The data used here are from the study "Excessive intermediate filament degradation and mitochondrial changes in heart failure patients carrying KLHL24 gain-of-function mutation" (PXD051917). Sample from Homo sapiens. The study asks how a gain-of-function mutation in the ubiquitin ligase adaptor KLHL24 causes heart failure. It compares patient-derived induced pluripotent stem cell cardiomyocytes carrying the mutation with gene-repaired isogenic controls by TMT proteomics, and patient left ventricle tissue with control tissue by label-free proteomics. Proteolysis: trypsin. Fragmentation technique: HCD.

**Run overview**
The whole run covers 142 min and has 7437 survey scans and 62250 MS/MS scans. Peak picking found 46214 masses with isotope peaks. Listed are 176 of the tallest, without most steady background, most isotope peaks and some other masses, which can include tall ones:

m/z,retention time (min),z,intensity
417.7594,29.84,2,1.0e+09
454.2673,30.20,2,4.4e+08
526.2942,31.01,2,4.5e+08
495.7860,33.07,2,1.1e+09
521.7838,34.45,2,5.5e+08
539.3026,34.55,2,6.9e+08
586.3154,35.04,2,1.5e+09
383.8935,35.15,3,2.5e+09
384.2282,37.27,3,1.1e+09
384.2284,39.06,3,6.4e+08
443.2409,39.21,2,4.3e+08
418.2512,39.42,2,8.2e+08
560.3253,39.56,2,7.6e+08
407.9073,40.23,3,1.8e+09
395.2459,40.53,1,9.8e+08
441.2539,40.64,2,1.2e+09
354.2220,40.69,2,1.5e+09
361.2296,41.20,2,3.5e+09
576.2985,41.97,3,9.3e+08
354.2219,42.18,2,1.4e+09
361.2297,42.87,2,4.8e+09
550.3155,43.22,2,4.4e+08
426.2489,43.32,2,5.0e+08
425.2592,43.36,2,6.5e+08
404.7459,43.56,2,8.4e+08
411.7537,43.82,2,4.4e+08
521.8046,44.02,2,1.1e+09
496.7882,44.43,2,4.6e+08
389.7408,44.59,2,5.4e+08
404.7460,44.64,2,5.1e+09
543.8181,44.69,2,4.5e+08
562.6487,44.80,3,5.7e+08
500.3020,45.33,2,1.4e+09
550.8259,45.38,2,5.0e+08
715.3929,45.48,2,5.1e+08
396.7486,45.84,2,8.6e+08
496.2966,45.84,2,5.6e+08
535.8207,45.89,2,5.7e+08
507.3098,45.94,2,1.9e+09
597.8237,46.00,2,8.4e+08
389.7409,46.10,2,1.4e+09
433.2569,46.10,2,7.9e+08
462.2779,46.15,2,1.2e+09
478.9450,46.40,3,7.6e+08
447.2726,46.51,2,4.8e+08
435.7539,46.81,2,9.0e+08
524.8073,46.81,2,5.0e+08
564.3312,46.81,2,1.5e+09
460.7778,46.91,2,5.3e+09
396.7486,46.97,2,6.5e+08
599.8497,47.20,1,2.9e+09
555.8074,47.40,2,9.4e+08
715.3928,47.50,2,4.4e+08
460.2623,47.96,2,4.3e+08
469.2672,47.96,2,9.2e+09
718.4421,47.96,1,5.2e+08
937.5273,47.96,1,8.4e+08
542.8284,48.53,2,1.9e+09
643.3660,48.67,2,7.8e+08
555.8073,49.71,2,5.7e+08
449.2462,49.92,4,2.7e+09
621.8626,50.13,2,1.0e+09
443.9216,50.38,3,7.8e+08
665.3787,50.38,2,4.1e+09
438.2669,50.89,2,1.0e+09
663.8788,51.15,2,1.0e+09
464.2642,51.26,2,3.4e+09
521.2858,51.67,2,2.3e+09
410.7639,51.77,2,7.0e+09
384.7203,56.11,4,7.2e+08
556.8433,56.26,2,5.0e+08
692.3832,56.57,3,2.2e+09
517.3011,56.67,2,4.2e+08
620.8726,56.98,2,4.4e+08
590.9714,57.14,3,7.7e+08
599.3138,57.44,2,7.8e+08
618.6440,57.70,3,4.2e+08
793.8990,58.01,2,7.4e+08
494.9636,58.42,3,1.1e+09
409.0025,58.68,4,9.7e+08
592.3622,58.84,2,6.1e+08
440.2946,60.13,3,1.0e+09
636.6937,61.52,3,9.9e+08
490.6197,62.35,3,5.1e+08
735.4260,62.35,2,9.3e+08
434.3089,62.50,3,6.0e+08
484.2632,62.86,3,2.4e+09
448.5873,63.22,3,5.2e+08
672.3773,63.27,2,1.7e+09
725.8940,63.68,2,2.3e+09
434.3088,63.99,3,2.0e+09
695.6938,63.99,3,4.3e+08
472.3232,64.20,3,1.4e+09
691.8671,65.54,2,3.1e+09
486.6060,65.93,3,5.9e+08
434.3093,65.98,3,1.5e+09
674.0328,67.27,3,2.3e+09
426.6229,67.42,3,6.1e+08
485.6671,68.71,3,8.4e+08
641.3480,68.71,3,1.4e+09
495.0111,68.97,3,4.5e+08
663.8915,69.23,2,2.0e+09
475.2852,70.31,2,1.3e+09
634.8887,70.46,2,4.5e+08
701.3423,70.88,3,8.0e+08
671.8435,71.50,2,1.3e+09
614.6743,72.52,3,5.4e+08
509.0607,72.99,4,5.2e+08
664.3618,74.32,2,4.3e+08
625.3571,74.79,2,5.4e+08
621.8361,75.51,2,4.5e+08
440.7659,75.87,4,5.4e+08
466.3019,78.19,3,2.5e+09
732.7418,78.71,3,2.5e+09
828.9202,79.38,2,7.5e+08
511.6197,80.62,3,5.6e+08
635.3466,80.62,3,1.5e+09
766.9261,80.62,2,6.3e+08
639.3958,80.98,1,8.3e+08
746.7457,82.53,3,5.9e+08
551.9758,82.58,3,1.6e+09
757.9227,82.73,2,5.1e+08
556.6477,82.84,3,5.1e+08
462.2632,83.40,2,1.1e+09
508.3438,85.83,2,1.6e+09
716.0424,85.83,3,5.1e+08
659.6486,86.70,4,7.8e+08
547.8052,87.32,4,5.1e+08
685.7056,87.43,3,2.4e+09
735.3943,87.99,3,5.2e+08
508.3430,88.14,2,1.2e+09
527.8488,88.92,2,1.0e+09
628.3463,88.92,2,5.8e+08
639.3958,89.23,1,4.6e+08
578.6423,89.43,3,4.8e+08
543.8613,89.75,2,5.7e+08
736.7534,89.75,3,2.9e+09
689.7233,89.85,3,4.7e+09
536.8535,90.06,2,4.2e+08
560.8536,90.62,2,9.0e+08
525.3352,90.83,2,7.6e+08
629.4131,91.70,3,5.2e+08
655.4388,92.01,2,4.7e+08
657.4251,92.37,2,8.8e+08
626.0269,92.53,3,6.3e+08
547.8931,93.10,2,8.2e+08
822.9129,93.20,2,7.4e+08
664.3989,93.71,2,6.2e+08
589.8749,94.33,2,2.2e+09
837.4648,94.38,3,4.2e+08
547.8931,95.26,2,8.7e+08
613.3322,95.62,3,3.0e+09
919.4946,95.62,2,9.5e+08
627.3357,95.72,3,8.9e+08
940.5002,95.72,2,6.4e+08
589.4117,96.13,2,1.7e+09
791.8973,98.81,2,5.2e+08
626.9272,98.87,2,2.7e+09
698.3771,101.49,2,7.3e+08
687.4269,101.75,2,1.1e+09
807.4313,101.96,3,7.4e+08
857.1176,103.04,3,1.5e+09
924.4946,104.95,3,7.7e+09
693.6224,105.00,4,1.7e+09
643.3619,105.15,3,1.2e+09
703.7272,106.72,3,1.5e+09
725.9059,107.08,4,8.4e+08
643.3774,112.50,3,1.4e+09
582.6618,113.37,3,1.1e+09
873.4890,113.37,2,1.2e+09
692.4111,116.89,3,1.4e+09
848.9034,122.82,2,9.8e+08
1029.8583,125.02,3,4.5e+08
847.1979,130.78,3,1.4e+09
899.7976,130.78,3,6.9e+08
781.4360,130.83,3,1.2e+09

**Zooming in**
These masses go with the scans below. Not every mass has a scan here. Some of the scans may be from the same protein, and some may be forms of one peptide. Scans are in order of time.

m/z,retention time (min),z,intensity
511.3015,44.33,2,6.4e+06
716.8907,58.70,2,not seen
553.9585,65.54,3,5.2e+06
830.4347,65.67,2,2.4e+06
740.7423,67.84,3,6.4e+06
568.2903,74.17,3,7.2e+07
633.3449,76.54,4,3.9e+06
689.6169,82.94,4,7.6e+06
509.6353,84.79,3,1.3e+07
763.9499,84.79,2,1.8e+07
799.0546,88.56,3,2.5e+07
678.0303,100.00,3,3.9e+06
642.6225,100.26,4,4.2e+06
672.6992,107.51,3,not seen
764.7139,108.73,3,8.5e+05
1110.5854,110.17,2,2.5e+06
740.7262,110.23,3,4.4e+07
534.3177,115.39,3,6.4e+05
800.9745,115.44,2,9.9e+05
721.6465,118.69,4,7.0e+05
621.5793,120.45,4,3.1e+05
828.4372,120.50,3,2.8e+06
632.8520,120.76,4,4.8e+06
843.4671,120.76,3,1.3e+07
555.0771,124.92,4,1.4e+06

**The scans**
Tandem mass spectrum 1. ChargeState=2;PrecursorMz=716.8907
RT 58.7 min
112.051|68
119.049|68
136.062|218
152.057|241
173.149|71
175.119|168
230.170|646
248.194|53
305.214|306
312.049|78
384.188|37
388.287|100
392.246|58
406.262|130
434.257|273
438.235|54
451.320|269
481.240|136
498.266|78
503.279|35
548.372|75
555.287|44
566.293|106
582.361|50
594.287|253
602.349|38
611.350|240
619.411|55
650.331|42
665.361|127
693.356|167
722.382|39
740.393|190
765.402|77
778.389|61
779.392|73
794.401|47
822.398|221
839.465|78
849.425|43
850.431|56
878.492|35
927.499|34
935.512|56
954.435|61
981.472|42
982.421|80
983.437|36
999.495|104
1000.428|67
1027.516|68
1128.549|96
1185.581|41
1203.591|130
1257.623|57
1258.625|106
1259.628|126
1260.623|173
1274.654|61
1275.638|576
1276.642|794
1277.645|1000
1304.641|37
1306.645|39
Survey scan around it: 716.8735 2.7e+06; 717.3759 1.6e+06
Fragment annotation: 175.119 y1 | 305.214 tag ion | 384.188 y3-NH3 | 406.262 b1 | 481.240 y4-NH3 | 498.266 y4 | 555.287 y5 | 722.382 y7-NH3 | 765.402 b6 | 878.492 b7 | 935.512 b8 | 1027.516 y11
Likeliest peptide: [TMTpro]-TGSSGALGPPER
P(correct): 90%
Protein: Protein phosphatase 1 regulatory subunit 12C (PPP1R12C, Q9BZL4)

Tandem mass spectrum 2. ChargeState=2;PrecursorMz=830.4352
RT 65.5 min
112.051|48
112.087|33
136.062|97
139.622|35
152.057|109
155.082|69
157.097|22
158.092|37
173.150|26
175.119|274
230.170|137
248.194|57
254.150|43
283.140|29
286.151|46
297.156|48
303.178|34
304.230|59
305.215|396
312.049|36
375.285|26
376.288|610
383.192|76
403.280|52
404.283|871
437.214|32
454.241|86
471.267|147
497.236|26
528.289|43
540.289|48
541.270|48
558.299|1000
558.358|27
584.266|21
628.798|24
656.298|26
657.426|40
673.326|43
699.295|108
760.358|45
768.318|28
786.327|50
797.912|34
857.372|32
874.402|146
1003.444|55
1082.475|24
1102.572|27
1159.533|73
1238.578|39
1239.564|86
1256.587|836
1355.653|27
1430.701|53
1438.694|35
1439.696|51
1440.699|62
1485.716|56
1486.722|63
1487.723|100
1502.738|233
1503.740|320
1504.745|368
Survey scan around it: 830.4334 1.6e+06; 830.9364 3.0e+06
Fragment annotation: 112.087 imm. R-NH3 | 155.082 PG internal | 157.097 GV internal | 158.092 y1-NH3 | 175.119 y1 | 254.150 PGV internal | 286.151 y2-NH3 | 297.156 PAQ internal | 303.178 y2 | 305.215 tag ion | 376.288 a1 | 383.192 PGVE internal | 404.283 b1 | 454.241 y4-NH3 | 471.267 y4 | 497.236 PGVEN internal | 540.289 y5-H2O | 541.270 y5-NH3 | 558.299 y5 | 558.358 b3 | 584.266 PGVENS internal | 628.798 y12++ | 656.298 y6-NH3 | 657.426 b4 | 673.326 y6 | 760.358 y7 | 857.372 y8-NH3 | 874.402 y8 | 1003.444 y9 | 1102.572 b8 | 1159.533 y11 | 1238.578 y12-H2O | 1239.564 y12-NH3 | 1256.587 y12
Likeliest peptide: [TMTpro]-VPGVENSDSPAQR
P(correct): 99%
Protein: Protein phosphatase 1 regulatory subunit 12C (PPP1R12C, Q9BZL4)

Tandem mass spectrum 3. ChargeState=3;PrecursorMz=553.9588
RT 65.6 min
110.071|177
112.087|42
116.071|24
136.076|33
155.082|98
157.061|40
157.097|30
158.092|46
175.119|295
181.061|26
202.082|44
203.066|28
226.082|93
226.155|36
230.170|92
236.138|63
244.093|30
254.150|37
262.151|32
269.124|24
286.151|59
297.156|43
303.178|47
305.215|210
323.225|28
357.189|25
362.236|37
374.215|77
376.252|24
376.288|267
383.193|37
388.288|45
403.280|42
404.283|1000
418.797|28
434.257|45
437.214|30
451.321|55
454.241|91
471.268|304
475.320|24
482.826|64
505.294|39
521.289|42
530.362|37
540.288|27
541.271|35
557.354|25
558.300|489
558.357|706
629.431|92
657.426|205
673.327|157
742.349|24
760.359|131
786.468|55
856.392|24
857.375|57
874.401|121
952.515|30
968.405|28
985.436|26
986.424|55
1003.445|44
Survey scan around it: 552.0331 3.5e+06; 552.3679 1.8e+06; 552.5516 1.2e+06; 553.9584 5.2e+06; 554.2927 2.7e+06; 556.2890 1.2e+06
The same neutral mass as scan 2, in a different charge state and at about the same time. Recurring here: that scan's y1, y2, y4, y5, y6, y7, y8 and y9.
Fragment annotation: 112.087 imm. R-NH3 | 155.082 PG internal | 157.097 GV internal | 158.092 y1-NH3 | 175.119 y1 | 202.082 NS internal | 203.066 SD internal | 226.082 EN-H2O internal | 236.138 y4++ | 244.093 EN internal | 254.150 PGV internal | 286.151 y2-NH3 | 297.156 PAQ internal | 303.178 y2 | 305.215 tag ion | 357.189 y3-NH3 | 374.215 y3 | 376.288 a1 | 383.193 PGVE internal | 404.283 b1 | 454.241 y4-NH3 | 471.268 y4 | 530.362 a3 | 540.288 y5-H2O | 541.271 y5-NH3 | 558.300 y5 | 558.357 b3 | 629.431 a4 | 657.426 b4 | 673.327 y6 | 742.349 y7-H2O | 760.359 y7 | 786.468 b5 | 856.392 y8-H2O | 857.375 y8-NH3 | 874.401 y8 | 985.436 y9-H2O | 986.424 y9-NH3 | 1003.445 y9
Likeliest peptide: [TMTpro]-VPGVENSDSPAQR
P(correct): 99%
Protein: Protein phosphatase 1 regulatory subunit 12C (PPP1R12C, Q9BZL4)

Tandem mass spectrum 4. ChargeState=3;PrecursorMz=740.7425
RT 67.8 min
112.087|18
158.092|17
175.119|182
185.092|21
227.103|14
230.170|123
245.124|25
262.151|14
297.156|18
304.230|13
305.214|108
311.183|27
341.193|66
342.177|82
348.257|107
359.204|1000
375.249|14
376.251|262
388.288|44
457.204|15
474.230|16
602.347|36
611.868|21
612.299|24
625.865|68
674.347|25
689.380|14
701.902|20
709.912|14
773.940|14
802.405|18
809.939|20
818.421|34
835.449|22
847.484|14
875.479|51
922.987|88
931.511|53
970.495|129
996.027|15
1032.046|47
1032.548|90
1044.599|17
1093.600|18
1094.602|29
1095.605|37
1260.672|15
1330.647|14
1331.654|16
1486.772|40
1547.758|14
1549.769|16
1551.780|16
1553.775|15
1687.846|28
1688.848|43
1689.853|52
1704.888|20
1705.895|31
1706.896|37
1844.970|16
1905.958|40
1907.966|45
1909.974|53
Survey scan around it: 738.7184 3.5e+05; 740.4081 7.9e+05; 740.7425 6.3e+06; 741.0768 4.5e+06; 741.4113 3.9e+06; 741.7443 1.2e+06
Fragment annotation: 112.087 imm. R-NH3 | 158.092 y1-NH3 | 175.119 y1 | 185.092 PS internal | 227.103 PE internal | 245.124 y2-NH3 | 262.151 y2 | 297.156 PAQ internal | 305.214 tag ion | 341.193 y3-H2O | 342.177 y3-NH3 | 348.257 a1 | 359.204 y3 | 376.251 b1 | 457.204 y4-NH3 | 474.230 y4 | 602.347 b3 | 612.299 PAQSLD internal | 625.865 b6++ | 674.347 y6 | 689.380 b4 | 701.902 y10++ | 709.912 b8++ | 773.940 b9++ | 802.405 y7 | 809.939 y12++ | 818.421 b5 | 875.479 PESEK[TMTpro] internal | 922.987 y14++ | 931.511 b12++ | 970.495 y9 | 1844.970 y14
Likeliest peptide: [TMTpro]-APESEK[TMTpro]PAQSLDPSR
P(correct): 99%
Protein: Protein phosphatase 1 regulatory subunit 12C (PPP1R12C, Q9BZL4)

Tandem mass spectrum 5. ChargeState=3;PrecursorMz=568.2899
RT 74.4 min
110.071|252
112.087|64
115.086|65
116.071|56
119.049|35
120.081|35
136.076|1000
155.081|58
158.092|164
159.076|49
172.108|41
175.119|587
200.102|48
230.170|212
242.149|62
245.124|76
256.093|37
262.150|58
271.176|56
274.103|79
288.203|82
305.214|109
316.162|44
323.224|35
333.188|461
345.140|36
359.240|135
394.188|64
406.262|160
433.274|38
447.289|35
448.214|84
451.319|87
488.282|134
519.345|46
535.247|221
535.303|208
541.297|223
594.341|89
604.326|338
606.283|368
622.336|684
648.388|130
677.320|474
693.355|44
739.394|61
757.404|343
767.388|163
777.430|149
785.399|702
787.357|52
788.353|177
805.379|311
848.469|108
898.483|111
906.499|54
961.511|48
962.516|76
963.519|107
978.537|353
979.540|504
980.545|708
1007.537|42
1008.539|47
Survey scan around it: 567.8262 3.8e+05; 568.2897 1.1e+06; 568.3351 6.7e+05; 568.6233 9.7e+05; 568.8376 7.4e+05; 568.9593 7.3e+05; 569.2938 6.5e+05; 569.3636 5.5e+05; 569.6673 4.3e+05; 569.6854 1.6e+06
Fragment annotation: nothing assigned
Likeliest peptide: unknown

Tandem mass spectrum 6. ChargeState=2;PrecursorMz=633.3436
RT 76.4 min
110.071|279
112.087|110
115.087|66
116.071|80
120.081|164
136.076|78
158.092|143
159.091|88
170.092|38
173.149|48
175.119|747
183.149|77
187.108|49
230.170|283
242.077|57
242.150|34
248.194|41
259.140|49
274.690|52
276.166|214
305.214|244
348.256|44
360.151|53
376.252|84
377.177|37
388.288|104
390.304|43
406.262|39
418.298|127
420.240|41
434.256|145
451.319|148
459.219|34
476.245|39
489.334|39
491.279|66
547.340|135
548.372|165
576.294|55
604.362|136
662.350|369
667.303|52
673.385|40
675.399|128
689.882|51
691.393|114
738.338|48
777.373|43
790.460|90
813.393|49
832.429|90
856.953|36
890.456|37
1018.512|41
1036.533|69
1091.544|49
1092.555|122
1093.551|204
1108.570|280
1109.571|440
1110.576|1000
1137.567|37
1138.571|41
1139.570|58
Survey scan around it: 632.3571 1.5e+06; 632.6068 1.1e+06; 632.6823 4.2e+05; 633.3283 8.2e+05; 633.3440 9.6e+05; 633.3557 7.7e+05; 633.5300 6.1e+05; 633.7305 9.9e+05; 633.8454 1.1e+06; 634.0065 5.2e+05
Fragment annotation: 112.087 imm. R-NH3 | 158.092 y1-NH3 | 159.091 imm. W | 175.119 y1 | 259.140 y2-NH3 | 276.166 y2 | 305.214 tag ion | 406.262 a1 | 434.256 b1 | 547.340 b2 | 675.399 b3 | 832.429 y6
Likeliest peptide: [TMTpro]-EIQWETR
P(correct): 50%
Competing matches: something unlisted (50%)
Protein: Oxysterol-binding protein-related protein 9 (OSBPL9, Q96SU4), if the peptide is right

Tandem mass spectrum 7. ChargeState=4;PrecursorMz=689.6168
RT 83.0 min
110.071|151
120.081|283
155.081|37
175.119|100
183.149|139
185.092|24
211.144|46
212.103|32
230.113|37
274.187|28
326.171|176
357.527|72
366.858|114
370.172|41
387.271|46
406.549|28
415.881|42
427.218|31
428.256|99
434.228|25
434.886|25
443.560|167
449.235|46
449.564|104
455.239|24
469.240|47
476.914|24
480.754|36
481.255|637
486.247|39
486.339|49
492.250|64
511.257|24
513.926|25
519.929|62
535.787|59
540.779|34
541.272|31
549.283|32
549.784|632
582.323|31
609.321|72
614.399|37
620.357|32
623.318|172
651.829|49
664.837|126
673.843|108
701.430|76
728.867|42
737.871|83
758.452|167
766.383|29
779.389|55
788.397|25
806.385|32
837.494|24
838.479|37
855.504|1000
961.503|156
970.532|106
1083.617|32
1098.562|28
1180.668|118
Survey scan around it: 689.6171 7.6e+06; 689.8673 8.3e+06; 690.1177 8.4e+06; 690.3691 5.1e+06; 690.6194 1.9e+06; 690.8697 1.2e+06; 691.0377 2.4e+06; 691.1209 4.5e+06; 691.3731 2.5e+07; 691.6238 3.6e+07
Fragment annotation: 110.071 imm. H | 120.081 imm. F | 155.081 PG internal | 175.119 y1 | 183.149 PL-CO internal | 211.144 PL internal | 212.103 TQ-H2O internal | 230.113 TQ internal | 274.187 y2 | 326.171 PLD internal | 366.858 b7+++ | 370.172 PGSQ internal | 387.271 y3 | 415.881 b8+++ | 427.218 TPLD internal | 428.256 y8++ | 449.564 b9+++ | 469.240 PGSQV internal | 481.255 b6++ | 486.339 y4 | 492.250 b10+++ | 540.779 b7-H2O++ | 541.272 b7-NH3++ | 549.784 b7++ | 582.323 y11-NH3++ | 614.399 y5 | 623.318 b8++ | 664.837 b9-H2O++ | 673.843 b9++ | 701.430 y6 | 728.867 b10-H2O++ | 737.871 b10++ | 758.452 y7 | 779.389 b11-H2O++ | 788.397 b11++ | 837.494 y8-H2O | 838.479 y8-NH3 | 855.504 y8 | 961.503 b6 | 970.532 y9 | 1083.617 y10 | 1098.562 b7 | 1180.668 y11
Likeliest peptide: [TMTpro]-RGEQADHFTQTPLDPGSQVLVR
P(correct): 99%
Protein: Isoform 2 of Alanyl-tRNA editing protein Aarsd1 (AARSD1, Q9BTE6-2) (or a close relative)

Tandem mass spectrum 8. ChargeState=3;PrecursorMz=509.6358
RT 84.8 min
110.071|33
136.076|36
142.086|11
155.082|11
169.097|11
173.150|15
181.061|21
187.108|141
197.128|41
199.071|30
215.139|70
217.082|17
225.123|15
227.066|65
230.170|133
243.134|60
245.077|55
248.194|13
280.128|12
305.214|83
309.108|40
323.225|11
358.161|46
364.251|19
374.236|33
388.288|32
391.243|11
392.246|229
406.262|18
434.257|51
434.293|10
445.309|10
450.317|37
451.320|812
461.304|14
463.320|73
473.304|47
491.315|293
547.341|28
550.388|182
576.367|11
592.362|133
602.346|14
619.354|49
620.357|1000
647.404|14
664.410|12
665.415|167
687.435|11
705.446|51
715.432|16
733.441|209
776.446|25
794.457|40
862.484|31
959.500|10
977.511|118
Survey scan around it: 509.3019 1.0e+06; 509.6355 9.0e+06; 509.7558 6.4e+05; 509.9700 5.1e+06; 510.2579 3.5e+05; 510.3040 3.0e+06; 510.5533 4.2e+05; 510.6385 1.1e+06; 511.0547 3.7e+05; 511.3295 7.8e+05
Fragment annotation: 215.139 EL-CO internal | 217.082 ED-CO internal | 225.123 EL-H2O internal | 227.066 ED-H2O internal | 243.134 EL internal | 245.077 ED internal | 305.214 tag ion | 358.161 LED internal | 364.251 a1 | 392.246 b1 | 434.293 y1-NH3 | 451.320 y1 | 463.320 a2 | 473.304 b2-H2O | 491.315 b2 | 550.388 y2 | 592.362 a3 | 602.346 b3-H2O | 620.357 b3 | 647.404 y3-H2O | 665.415 y3 | 705.446 a4 | 715.432 b4-H2O | 733.441 b4 | 776.446 y4-H2O | 794.457 y4 | 862.484 b5 | 959.500 b6-H2O | 977.511 b6
Likeliest peptide: [TMTpro]-SVELEDVK[TMTpro]
P(correct): 99%
Protein: AP-1 complex subunit mu-2 (AP1M2, Q9Y6Q5) (or a close relative)

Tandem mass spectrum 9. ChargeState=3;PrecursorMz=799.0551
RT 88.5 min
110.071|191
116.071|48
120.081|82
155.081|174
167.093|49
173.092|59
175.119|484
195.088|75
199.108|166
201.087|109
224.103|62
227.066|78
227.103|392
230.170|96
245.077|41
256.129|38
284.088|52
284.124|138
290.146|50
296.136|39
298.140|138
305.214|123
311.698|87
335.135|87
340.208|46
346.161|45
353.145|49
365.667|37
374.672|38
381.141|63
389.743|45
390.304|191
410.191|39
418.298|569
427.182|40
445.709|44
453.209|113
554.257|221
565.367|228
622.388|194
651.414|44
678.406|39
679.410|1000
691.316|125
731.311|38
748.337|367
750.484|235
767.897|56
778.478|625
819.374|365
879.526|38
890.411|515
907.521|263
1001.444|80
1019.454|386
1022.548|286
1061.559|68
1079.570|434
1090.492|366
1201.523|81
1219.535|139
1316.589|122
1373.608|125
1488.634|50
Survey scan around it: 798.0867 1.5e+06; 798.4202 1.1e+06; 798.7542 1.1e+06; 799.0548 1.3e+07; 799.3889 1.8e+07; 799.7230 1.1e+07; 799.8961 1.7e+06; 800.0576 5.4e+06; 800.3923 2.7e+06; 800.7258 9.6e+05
Fragment annotation: 110.071 imm. H | 120.081 imm. F | 155.081 GP internal | 167.093 GH-CO internal | 173.092 EA-CO internal | 175.119 y1 | 195.088 GH internal | 199.108 PE-CO internal | 201.087 EA internal | 227.066 ED-H2O internal | 227.103 PE internal | 245.077 ED internal | 284.124 GPE internal | 290.146 y2 | 296.136 GHT internal | 298.140 PEA internal | 305.214 tag ion | 346.161 y5++ | 365.667 y6-H2O++ | 374.672 y6++ | 390.304 a1 | 410.191 y7++ | 418.298 b1 | 427.182 PEAE internal | 445.709 y8++ | 453.209 y3 | 554.257 y4 | 565.367 b2 | 622.388 b3 | 651.414 a4 | 679.410 b4 | 691.316 y5 | 731.311 y6-NH3 | 748.337 y6 | 750.484 a5 | 778.478 b5 | 819.374 y7 | 879.526 a6 | 890.411 y8 | 907.521 b6 | 1001.444 y9-H2O | 1019.454 y9 | 1022.548 b7 | 1061.559 b8-H2O | 1079.570 b8 | 1090.492 y10 | 1201.523 y11-H2O | 1219.535 y11 | 1316.589 y12 | 1373.608 y13 | 1488.634 y14
Likeliest peptide: [TMTpro]-IFGGVEDGPEAEAAGHTYDR
P(correct): 99%
Protein: GTP-binding protein RAD (RRAD, P55042)

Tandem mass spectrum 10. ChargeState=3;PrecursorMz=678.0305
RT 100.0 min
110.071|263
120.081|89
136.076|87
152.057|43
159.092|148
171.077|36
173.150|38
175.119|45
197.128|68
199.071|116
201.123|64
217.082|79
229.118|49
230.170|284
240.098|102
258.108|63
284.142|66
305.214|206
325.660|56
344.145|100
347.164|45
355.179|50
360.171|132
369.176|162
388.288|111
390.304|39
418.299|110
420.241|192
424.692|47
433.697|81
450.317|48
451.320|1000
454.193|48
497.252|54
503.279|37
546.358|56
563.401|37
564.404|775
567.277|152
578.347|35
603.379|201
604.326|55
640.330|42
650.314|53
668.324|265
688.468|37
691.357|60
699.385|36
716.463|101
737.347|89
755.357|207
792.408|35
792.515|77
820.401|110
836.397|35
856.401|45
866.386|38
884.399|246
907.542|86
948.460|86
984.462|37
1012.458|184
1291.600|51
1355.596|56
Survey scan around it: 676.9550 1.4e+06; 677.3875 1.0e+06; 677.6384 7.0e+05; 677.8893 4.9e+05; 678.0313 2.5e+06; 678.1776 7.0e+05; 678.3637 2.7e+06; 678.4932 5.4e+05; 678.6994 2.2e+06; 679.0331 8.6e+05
Fragment annotation: 199.071 SE-H2O internal | 201.123 LD-CO internal | 217.082 SE internal | 229.118 LD internal | 240.098 EQ-H2O internal | 258.108 EQ internal | 305.214 tag ion | 344.145 LDD internal | 420.241 b1 | 451.320 y1 | 503.279 b2-CH4SO | 564.404 y2 | 567.277 b2 | 604.326 b3-CH4SO | 640.330 a3 | 650.314 b3-H2O | 668.324 b3 | 691.357 b4-CH4SO | 737.347 b4-H2O | 755.357 b4 | 792.515 y4 | 820.401 b5-CH4SO | 856.401 a5 | 866.386 b5-H2O | 884.399 b5 | 907.542 y5 | 948.460 b6-CH4SO | 984.462 a6 | 1012.458 b6 | 1291.600 b9-CH4SO | 1355.596 b9
Likeliest peptide: [TMTpro]-DM[Oxidation]TSEQLDDILK[TMTpro]
P(correct): 99%
Protein: Sodium/potassium-transporting ATPase subunit alpha-1 (ATP1A1, P05023)

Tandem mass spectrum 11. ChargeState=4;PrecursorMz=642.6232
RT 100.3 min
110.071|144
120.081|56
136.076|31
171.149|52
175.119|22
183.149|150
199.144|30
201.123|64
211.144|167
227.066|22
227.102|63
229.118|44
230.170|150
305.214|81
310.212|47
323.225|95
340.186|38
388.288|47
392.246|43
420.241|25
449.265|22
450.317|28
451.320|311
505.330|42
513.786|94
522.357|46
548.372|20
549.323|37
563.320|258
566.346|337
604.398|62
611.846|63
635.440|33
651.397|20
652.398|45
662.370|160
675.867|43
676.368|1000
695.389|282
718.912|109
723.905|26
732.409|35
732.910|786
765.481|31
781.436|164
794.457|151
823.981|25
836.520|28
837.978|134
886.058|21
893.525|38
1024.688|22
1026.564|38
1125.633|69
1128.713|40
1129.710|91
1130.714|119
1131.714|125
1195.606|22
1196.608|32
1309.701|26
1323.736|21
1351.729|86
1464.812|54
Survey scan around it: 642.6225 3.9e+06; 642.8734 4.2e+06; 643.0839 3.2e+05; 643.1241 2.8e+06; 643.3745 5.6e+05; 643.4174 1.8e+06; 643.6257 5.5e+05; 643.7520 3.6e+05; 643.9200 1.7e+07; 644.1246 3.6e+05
Fragment annotation: 110.071 imm. H | 171.149 VV-CO internal | 183.149 LP-CO internal | 199.144 VV internal | 201.123 EV-CO internal | 211.144 LP internal | 227.102 PE internal | 229.118 EV internal | 305.214 tag ion | 310.212 PLV internal | 340.186 PEL internal | 449.265 b5++ | 451.320 y1 | 513.786 b6++ | 549.323 y2-NH3 | 563.320 b7++ | 566.346 y2 | 611.846 b8++ | 676.368 b9++ | 695.389 y3 | 723.905 b10-H2O++ | 732.910 b10++ | 781.436 b11++ | 794.457 y4 | 837.978 b12++ | 893.525 y5 | 1026.564 b6 | 1125.633 b7 | 1323.736 a9 | 1351.729 b9 | 1464.812 b10
Likeliest peptide: [TMTpro]-GHRIEEVPELPLVVEDK[TMTpro]
P(correct): 99%
Protein: Large ribosomal subunit protein uL4 (RPL4, P36578)

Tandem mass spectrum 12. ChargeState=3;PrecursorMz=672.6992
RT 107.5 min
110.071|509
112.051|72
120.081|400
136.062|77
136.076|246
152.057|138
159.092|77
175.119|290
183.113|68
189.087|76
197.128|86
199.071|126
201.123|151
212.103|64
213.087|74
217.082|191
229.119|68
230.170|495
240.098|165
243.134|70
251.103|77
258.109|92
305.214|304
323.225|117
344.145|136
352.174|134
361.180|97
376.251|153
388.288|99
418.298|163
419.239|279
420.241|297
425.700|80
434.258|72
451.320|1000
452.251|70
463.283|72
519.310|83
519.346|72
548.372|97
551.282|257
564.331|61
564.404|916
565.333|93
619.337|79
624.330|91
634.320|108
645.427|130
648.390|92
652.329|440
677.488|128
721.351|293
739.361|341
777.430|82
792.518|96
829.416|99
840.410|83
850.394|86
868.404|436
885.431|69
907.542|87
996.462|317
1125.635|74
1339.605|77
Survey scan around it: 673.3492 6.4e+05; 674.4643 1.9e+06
Against scan 10, this peptide measures about 15.99 Da lighter. The peaks in common include that scan's b1, y1, y2, y4 and y5. Moved by the same mass: scan 10's b2 to 551.282, b3 to 652.329, b4 to 739.361, b5 to 868.404, b6 to 996.462.
Fragment annotation: 189.087 TS internal | 199.071 SE-H2O internal | 201.123 LD-CO internal | 217.082 SE internal | 229.119 LD internal | 240.098 EQ-H2O internal | 258.109 EQ internal | 305.214 tag ion | 344.145 LDD internal | 420.241 b1 | 451.320 y1 | 551.282 b2 | 564.404 y2 | 624.330 a3 | 634.320 b3-H2O | 652.329 b3 | 677.488 y3 | 721.351 b4-H2O | 739.361 b4 | 792.518 y4 | 840.410 a5 | 850.394 b5-H2O | 868.404 b5 | 907.542 y5 | 996.462 b6 | 1339.605 b9
Likeliest peptide: [TMTpro]-DMTSEQLDDILK[TMTpro]
P(correct): 99%
Protein: Sodium/potassium-transporting ATPase subunit alpha-1 (ATP1A1, P05023)

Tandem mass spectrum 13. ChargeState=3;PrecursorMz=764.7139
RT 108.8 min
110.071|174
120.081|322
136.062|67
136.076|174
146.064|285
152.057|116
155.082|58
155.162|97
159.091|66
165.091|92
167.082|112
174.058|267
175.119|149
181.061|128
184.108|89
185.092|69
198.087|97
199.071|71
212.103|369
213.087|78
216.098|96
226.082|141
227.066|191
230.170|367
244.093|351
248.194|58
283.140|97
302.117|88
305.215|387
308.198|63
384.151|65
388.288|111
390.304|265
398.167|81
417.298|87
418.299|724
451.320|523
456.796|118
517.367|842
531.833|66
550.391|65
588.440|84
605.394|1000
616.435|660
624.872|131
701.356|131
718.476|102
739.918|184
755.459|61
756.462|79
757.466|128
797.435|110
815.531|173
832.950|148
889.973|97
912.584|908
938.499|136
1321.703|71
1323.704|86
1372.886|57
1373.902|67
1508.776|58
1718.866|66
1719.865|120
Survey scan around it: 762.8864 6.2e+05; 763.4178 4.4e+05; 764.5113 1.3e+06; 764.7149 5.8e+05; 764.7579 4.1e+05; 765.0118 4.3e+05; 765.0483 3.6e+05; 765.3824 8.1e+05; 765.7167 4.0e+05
Fragment annotation: 146.064 a1 | 159.091 imm. W | 174.058 b1 | 302.117 b2 | 305.215 tag ion | 417.298 y4++ | 451.320 y1 | 531.833 y6++ | 624.872 y7++ | 739.918 y9++ | 797.435 y10++ | 832.950 y11++ | 889.973 y12++ | 938.499 y13++
Likeliest peptide: [Acetyl]-MQDPNADTEWNDILRK[TMTpro]
P(correct): 99%
Protein: Phosducin-like protein 3 (PDCL3, Q9H2J4)
Further peaks fit a co-eluting peptide: [TMTpro]-IVVPPLPGK[TMTpro] [z=2] - 517.367 b2 | 605.394 y3 | 616.435 b3 | 718.476 y4 | 815.531 y5 | 912.584 y6

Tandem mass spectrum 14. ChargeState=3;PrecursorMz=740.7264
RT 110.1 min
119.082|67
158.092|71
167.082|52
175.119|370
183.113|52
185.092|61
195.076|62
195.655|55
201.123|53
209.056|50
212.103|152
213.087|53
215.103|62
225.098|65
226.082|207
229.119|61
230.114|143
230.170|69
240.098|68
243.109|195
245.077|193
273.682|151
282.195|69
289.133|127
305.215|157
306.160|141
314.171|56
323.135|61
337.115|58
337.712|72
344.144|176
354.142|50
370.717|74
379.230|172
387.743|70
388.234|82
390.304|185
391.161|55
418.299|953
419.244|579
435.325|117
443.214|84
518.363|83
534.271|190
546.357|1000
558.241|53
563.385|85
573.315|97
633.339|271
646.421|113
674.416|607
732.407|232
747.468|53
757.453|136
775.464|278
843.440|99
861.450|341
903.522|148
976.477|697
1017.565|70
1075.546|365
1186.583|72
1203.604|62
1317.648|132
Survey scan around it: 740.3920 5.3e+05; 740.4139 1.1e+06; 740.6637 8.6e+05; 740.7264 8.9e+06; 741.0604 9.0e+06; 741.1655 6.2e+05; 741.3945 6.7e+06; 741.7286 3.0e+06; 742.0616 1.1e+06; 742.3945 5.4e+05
Fragment annotation: 158.092 y1-NH3 | 175.119 y1 | 201.123 EV-CO internal | 212.103 QT-H2O internal | 215.103 VD internal | 229.119 EV internal | 230.114 QT internal | 243.109 QN internal | 245.077 DE internal | 289.133 y2-NH3 | 305.215 tag ion | 306.160 y2 | 314.171 VVD internal | 344.144 VDE internal | 390.304 a1 | 418.299 b1 | 419.244 y3 | 443.214 VDEV internal | 518.363 a2 | 534.271 y4 | 546.357 b2 | 633.339 y5 | 646.421 a3 | 674.416 b3 | 732.407 y6 | 747.468 a4 | 757.453 b4-H2O | 775.464 b4 | 843.440 y7-H2O | 861.450 y7 | 903.522 b5 | 976.477 y8 | 1017.565 b6 | 1075.546 y9 | 1186.583 y10-NH3 | 1203.604 y10 | 1317.648 y11
Likeliest peptide: [TMTpro]-LQQTQNQVDEVVDIMR
P(correct): 99%
Protein: Vesicle-associated membrane protein 3 (VAMP3, Q15836)

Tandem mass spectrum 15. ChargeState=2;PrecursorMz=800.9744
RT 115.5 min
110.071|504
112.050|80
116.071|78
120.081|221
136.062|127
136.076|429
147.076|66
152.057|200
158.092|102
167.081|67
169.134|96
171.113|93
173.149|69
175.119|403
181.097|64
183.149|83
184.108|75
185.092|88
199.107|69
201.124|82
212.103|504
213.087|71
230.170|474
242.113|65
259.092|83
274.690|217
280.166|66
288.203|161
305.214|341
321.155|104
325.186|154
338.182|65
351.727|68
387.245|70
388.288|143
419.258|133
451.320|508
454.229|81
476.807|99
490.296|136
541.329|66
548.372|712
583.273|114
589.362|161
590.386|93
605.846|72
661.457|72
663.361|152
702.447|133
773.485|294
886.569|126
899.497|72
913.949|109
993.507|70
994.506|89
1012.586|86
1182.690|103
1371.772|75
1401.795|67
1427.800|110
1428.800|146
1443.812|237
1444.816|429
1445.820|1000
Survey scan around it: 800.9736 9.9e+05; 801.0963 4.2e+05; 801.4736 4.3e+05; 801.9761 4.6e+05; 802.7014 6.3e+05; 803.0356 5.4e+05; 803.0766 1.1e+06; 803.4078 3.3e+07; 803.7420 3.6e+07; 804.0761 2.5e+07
Fragment annotation: 136.076 imm. Y | 158.092 y1-NH3 | 175.119 y1 | 305.214 tag ion | 321.155 y2-NH3 | 338.182 y2 | 419.258 b1 | 490.296 b2 | 589.362 b3 | 702.447 b4 | 773.485 b5 | 886.569 b6 | 899.497 y7 | 1012.586 y8 | 1182.690 y10
Likeliest peptide: [TMTpro]-NAVLAIYTIYR
P(correct): 99%
Protein: Coatomer subunit beta (COPB1, P53618)

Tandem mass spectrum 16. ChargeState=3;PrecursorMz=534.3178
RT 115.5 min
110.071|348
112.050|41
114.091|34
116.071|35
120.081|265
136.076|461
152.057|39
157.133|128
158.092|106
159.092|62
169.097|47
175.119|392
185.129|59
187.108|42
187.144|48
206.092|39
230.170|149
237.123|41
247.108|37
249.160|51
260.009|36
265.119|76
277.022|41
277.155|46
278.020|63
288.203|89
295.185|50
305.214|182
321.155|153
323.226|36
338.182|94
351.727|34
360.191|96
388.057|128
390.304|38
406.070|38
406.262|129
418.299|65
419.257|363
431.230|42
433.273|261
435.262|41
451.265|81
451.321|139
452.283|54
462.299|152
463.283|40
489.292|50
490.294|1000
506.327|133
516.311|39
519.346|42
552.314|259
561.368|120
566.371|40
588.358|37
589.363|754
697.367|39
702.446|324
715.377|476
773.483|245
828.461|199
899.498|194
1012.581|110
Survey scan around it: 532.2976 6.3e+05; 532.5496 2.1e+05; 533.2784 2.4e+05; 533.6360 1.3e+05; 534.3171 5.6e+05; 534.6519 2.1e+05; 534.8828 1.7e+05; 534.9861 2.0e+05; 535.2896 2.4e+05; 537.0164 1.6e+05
The same neutral mass as scan 15, at another charge and at about the same time. Shared peaks include scan 15's b2, b3, b4, b5, y1, y2, y7 and y8.
Fragment annotation: 136.076 imm. Y | 157.133 LA-CO internal | 158.092 y1-NH3 | 175.119 y1 | 185.129 LA internal | 237.123 YT-CO internal | 247.108 YT-H2O internal | 249.160 IY-CO internal | 265.119 YT internal | 277.155 IY internal | 305.214 tag ion | 321.155 y2-NH3 | 338.182 y2 | 419.257 b1 | 451.265 y3 | 462.299 a2 | 490.294 b2 | 552.314 y4 | 561.368 a3 | 589.363 b3 | 697.367 y5-H2O | 702.446 b4 | 715.377 y5 | 773.483 b5 | 828.461 y6 | 899.498 y7 | 1012.581 y8
Likeliest peptide: [TMTpro]-NAVLAIYTIYR
P(correct): 99%
Protein: Coatomer subunit beta (COPB1, P53618)

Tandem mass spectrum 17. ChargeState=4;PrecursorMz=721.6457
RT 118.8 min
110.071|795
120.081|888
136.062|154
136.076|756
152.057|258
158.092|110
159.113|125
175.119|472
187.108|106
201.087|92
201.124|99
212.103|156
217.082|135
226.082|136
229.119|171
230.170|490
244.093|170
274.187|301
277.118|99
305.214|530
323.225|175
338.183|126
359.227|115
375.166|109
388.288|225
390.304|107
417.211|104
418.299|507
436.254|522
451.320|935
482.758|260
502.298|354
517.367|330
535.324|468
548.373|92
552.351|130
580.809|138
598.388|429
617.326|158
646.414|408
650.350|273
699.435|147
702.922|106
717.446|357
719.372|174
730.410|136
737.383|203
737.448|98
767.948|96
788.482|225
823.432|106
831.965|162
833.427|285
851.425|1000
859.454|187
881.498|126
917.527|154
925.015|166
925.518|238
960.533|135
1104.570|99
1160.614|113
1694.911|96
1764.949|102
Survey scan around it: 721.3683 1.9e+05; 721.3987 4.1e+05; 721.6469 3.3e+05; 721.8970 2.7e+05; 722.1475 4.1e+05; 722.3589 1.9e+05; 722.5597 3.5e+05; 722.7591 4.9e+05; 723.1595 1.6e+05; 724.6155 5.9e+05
Fragment annotation: 158.092 y1-NH3 | 175.119 y1 | 274.187 y2 | 305.214 tag ion | 436.254 b1 | 502.298 y4 | 535.324 b2 | 617.326 y5 | 650.350 b3 | 702.922 y9++ | 719.372 b4-H2O | 730.410 y6 | 737.383 b4 | 823.432 a5 | 831.965 y11++ | 851.425 b5 | 859.454 y7 | 881.498 y12++ | 925.015 y13++ | 925.518 y13++ M+1 | 960.533 y14++ | 1104.570 b8-H2O
Likeliest peptide: [TMTpro]-MVN[Deamidated]SNLASVEELK[TMTpro]EIDVEVR
P(correct): 99%
Protein: Pyruvate dehydrogenase E1 component subunit alpha, somatic form, mitochondrial (PDHA1, P08559)

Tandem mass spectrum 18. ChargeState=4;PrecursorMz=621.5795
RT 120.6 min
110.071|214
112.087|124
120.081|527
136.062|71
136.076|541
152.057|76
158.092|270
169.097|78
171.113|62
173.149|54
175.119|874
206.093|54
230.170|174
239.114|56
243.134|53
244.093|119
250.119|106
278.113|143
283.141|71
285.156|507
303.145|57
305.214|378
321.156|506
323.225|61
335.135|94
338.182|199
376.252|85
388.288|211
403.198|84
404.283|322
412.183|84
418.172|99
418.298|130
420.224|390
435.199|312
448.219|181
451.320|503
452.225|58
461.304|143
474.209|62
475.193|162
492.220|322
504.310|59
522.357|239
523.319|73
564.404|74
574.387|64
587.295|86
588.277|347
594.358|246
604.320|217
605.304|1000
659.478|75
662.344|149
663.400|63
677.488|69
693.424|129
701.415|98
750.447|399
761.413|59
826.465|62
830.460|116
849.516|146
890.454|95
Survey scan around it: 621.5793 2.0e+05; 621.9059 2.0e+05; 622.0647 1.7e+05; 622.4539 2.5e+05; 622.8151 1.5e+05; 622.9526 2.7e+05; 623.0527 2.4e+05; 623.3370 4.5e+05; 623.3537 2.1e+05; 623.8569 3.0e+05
Fragment annotation: 120.081 imm. F | 136.076 imm. Y | 305.214 tag ion | 451.320 y1 | 522.357 y2 | 662.344 b4 | 761.413 b5 | 890.454 b6
Likeliest peptide: [TMTpro]-NADGVELYNEIEFYAK[TMTpro]
P(correct): 90%
Protein: Isoform 2 of Alanyl-tRNA editing protein Aarsd1 (AARSD1, Q9BTE6-2) (or a close relative)

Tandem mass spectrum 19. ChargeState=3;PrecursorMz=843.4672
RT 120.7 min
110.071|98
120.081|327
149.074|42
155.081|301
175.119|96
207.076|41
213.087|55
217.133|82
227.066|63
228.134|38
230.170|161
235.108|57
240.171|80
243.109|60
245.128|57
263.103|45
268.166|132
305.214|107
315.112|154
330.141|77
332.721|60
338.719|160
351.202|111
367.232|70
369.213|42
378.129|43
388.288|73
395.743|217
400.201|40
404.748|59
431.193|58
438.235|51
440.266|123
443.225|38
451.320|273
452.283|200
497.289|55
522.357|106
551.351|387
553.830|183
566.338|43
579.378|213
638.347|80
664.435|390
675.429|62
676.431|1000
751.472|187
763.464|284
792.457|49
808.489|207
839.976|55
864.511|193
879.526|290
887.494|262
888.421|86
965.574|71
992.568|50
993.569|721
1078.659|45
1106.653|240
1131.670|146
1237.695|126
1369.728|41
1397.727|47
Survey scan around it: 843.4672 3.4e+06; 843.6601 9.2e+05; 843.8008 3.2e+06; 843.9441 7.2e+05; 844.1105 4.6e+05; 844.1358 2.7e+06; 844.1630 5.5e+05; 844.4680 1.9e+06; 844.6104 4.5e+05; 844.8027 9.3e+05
Fragment annotation: 120.081 imm. F | 155.081 PG internal | 228.134 NI internal | 243.109 GAN internal | 268.166 PGL internal | 305.214 tag ion | 315.112 C[Carbamidomethyl]PG internal | 330.141 SGAN internal | 338.719 y4++ | 369.213 PGLT internal | 451.320 y1 | 452.283 b1 | 522.357 y2 | 551.351 b2 | 566.338 y9++ | 579.378 y3 | 664.435 b3 | 676.431 y4 | 751.472 b4 | 763.464 y5 | 808.489 b5 | 864.511 y6 | 879.526 b6 | 965.574 a7 | 993.569 b7 | 1078.659 a8 | 1106.653 b8 | 1131.670 y9 | 1237.695 b9 | 1369.728 a10 | 1397.727 b10
Likeliest peptide: [TMTpro]-FVLSGANIMC[Carbamidomethyl]PGLTSPGAK[TMTpro]
P(correct): 99%
Protein: Malignant T-cell-amplified sequence 1 (MCTS1, Q9ULC4) (or a close relative)

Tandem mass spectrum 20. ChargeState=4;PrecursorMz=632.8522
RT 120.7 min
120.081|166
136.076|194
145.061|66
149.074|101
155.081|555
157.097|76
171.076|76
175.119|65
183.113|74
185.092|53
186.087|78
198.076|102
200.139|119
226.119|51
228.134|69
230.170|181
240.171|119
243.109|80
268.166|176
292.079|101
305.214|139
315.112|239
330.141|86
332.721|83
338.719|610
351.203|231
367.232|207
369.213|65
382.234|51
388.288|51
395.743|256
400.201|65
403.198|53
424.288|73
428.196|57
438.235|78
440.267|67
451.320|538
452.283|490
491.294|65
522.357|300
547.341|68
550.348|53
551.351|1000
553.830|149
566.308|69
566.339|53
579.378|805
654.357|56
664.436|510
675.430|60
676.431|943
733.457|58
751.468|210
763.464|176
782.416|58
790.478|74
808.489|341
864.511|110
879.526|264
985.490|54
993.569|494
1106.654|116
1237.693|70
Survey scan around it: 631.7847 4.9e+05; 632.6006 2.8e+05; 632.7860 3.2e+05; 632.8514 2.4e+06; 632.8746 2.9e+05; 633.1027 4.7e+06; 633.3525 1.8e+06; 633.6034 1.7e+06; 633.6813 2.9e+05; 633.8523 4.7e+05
Same neutral mass as scan 19, in a different charge state and at about the same time. The peaks in common include that scan's y1, y2, y3, y4, y4++, y5, y6 and y9++.
Fragment annotation: 120.081 imm. F | 145.061 SG internal | 155.081 PG internal | 157.097 SP-CO internal | 185.092 SP internal | 186.087 AN internal | 200.139 NI-CO internal | 226.119 PGA internal | 228.134 NI internal | 243.109 GAN internal | 268.166 PGL internal | 292.079 MC[Carbamidomethyl] internal | 305.214 tag ion | 315.112 C[Carbamidomethyl]PG internal | 330.141 SGAN internal | 338.719 y4++ | 369.213 PGLT internal | 382.234 y5++ | 424.288 a1 | 428.196 C[Carbamidomethyl]PGL internal | 451.320 y1 | 452.283 b1 | 522.357 y2 | 551.351 b2 | 566.339 y9++ | 579.378 y3 | 664.436 b3 | 676.431 y4 | 733.457 b4-H2O | 751.468 b4 | 763.464 y5 | 790.478 b5-H2O | 808.489 b5 | 864.511 y6 | 879.526 b6 | 993.569 b7 | 1106.654 b8 | 1237.693 b9
Likeliest peptide: [TMTpro]-FVLSGANIMC[Carbamidomethyl]PGLTSPGAK[TMTpro]
P(correct): 99%
Protein: Malignant T-cell-amplified sequence 1 (MCTS1, Q9ULC4) (or a close relative)

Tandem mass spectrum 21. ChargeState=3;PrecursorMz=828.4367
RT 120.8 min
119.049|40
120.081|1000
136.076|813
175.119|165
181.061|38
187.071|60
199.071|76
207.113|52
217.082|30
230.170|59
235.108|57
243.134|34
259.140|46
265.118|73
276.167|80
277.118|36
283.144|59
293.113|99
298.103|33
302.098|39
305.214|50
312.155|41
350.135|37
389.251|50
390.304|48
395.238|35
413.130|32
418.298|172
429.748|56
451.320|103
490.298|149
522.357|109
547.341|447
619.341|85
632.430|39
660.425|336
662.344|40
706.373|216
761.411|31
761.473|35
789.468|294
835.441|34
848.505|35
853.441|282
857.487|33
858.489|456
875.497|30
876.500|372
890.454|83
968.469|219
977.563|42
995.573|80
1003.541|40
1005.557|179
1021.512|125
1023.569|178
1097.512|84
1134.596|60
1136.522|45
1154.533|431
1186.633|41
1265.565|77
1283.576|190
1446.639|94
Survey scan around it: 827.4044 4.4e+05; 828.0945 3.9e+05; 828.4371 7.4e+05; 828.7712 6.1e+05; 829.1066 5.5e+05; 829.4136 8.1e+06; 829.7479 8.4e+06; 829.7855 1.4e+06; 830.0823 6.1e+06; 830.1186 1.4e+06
The same neutral mass as scan 18, in a different charge state and at about the same time. Shared peaks include scan 18's b4, b5, b6, y1 and y2.
Fragment annotation: 120.081 imm. F | 136.076 imm. Y | 305.214 tag ion | 451.320 y1 | 490.298 b2 | 522.357 y2 | 662.344 b4 | 761.411 b5 | 853.441 y11-NH3++ | 890.454 b6 | 1003.541 b7 | 1186.633 y7-NH3
Likeliest peptide: [TMTpro]-NADGVELYNEIEFYAK[TMTpro]
P(correct): 90%
Protein: Isoform 2 of Alanyl-tRNA editing protein Aarsd1 (AARSD1, Q9BTE6-2) (or a close relative)

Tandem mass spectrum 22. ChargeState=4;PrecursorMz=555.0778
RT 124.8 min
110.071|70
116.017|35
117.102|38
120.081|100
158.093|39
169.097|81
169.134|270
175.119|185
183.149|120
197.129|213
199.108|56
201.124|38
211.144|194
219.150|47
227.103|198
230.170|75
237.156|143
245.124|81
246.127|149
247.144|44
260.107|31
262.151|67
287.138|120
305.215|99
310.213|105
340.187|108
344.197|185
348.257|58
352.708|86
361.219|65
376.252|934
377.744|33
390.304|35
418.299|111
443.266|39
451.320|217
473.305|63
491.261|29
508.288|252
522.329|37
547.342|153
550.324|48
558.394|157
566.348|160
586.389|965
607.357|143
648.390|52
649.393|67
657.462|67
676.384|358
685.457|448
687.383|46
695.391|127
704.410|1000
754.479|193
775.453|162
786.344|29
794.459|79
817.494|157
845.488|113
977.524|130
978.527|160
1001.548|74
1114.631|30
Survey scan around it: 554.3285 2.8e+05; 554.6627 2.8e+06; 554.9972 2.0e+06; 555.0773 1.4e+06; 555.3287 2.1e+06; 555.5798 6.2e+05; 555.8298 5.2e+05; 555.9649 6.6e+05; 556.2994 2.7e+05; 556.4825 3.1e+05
Against scan 11, the neutral mass is about 350.18 Da lighter. Shared peaks include that scan's y1, y2, y3 and y4. Shifted by that mass: scan 11's b6 to 676.384 (b3 here), b7 to 775.453 (b4 here), b9 to 1001.548 (b6 here), b10 to 1114.631 (b7 here).
Fragment annotation: 305.215 tag ion | 390.304 a1 | 418.299 b1 | 451.320 y1 | 547.342 b2 | 566.348 y2 | 648.390 a3 | 676.384 b3 | 695.391 y3 | 775.453 b4 | 794.459 y4 | 1001.548 b6 | 1114.631 b7
Likeliest peptide: [TMTpro]-IEEVPELPLVVEDK[TMTpro]
P(correct): 99%
Protein: Large ribosomal subunit protein uL4 (RPL4, P36578)
Further peaks fit a co-eluting peptide: [TMTpro]-APLVC[Carbamidomethyl]LPVFVSR [z=3] - 175.119 y1 | 262.151 y2 | 361.219 y3 | 473.305 b2 | 508.288 y4 | 586.389 b3 | 607.357 y5 | 685.457 b4 | 704.410 y6 | 817.494 y7 | 845.488 b5 | 977.524 y8

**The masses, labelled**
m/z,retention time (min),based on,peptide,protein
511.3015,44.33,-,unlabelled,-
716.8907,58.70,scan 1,[TMTpro]-TGSSGALGPPER,PPP1R12C
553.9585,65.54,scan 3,[TMTpro]-VPGVENSDSPAQR,PPP1R12C
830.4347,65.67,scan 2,[TMTpro]-VPGVENSDSPAQR,PPP1R12C
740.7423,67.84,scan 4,[TMTpro]-APESEK[TMTpro]PAQSLDPSR,PPP1R12C
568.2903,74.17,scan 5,unlabelled,-
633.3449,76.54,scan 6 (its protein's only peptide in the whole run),[TMTpro]-EIQWETR (uncertain),"OSBPL9, if the peptide is right (rests on one peptide)"
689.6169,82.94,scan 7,[TMTpro]-RGEQADHFTQTPLDPGSQVLVR,AARSD1 (or a close relative)
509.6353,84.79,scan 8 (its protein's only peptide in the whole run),[TMTpro]-SVELEDVK[TMTpro],AP1M2 (or a close relative) (rests on one peptide)
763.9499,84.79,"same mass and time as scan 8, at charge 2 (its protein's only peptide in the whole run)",[TMTpro]-SVELEDVK[TMTpro],AP1M2 (or a close relative) (rests on one peptide)
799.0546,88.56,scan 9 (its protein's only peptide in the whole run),[TMTpro]-IFGGVEDGPEAEAAGHTYDR,RRAD (rests on one peptide)
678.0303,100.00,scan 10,[TMTpro]-DM[Oxidation]TSEQLDDILK[TMTpro],ATP1A1
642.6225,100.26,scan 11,[TMTpro]-GHRIEEVPELPLVVEDK[TMTpro],RPL4
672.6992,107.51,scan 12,[TMTpro]-DMTSEQLDDILK[TMTpro],ATP1A1
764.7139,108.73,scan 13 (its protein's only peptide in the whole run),[Acetyl]-MQDPNADTEWNDILRK[TMTpro],PDCL3 (rests on one peptide)
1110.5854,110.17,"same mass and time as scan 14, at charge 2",[TMTpro]-LQQTQNQVDEVVDIMR,VAMP3
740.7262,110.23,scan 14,[TMTpro]-LQQTQNQVDEVVDIMR,VAMP3
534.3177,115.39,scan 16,[TMTpro]-NAVLAIYTIYR,COPB1
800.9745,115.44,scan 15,[TMTpro]-NAVLAIYTIYR,COPB1
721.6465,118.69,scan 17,[TMTpro]-MVN[Deamidated]SNLASVEELK[TMTpro]EIDVEVR,PDHA1
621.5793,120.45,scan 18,[TMTpro]-NADGVELYNEIEFYAK[TMTpro],AARSD1 (or a close relative)
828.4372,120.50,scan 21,[TMTpro]-NADGVELYNEIEFYAK[TMTpro],AARSD1 (or a close relative)
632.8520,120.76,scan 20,[TMTpro]-FVLSGANIMC[Carbamidomethyl]PGLTSPGAK[TMTpro],MCTS1 (or a close relative)
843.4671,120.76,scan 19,[TMTpro]-FVLSGANIMC[Carbamidomethyl]PGLTSPGAK[TMTpro],MCTS1 (or a close relative)
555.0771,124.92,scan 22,[TMTpro]-IEEVPELPLVVEDK[TMTpro],RPL4

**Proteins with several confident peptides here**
- Scans 1, 2, 3 and 4: 3 peptides of Protein phosphatase 1 regulatory subunit 12C (PPP1R12C, Q9BZL4). These scans cover residues 425-436, 578-592 and 596-608 of its 782 residues.
- Scans 7, 18 and 21: 2 peptides of Isoform 2 of Alanyl-tRNA editing protein Aarsd1 (AARSD1, Q9BTE6-2). These scans cover residues 26-41 and 188-209 of its 525 residues. Each could also come from a close relative.
- Scans 11 and 22: 2 peptides of Large ribosomal subunit protein uL4 (RPL4, P36578). These scans cover residues 141-157 of its 427 residues.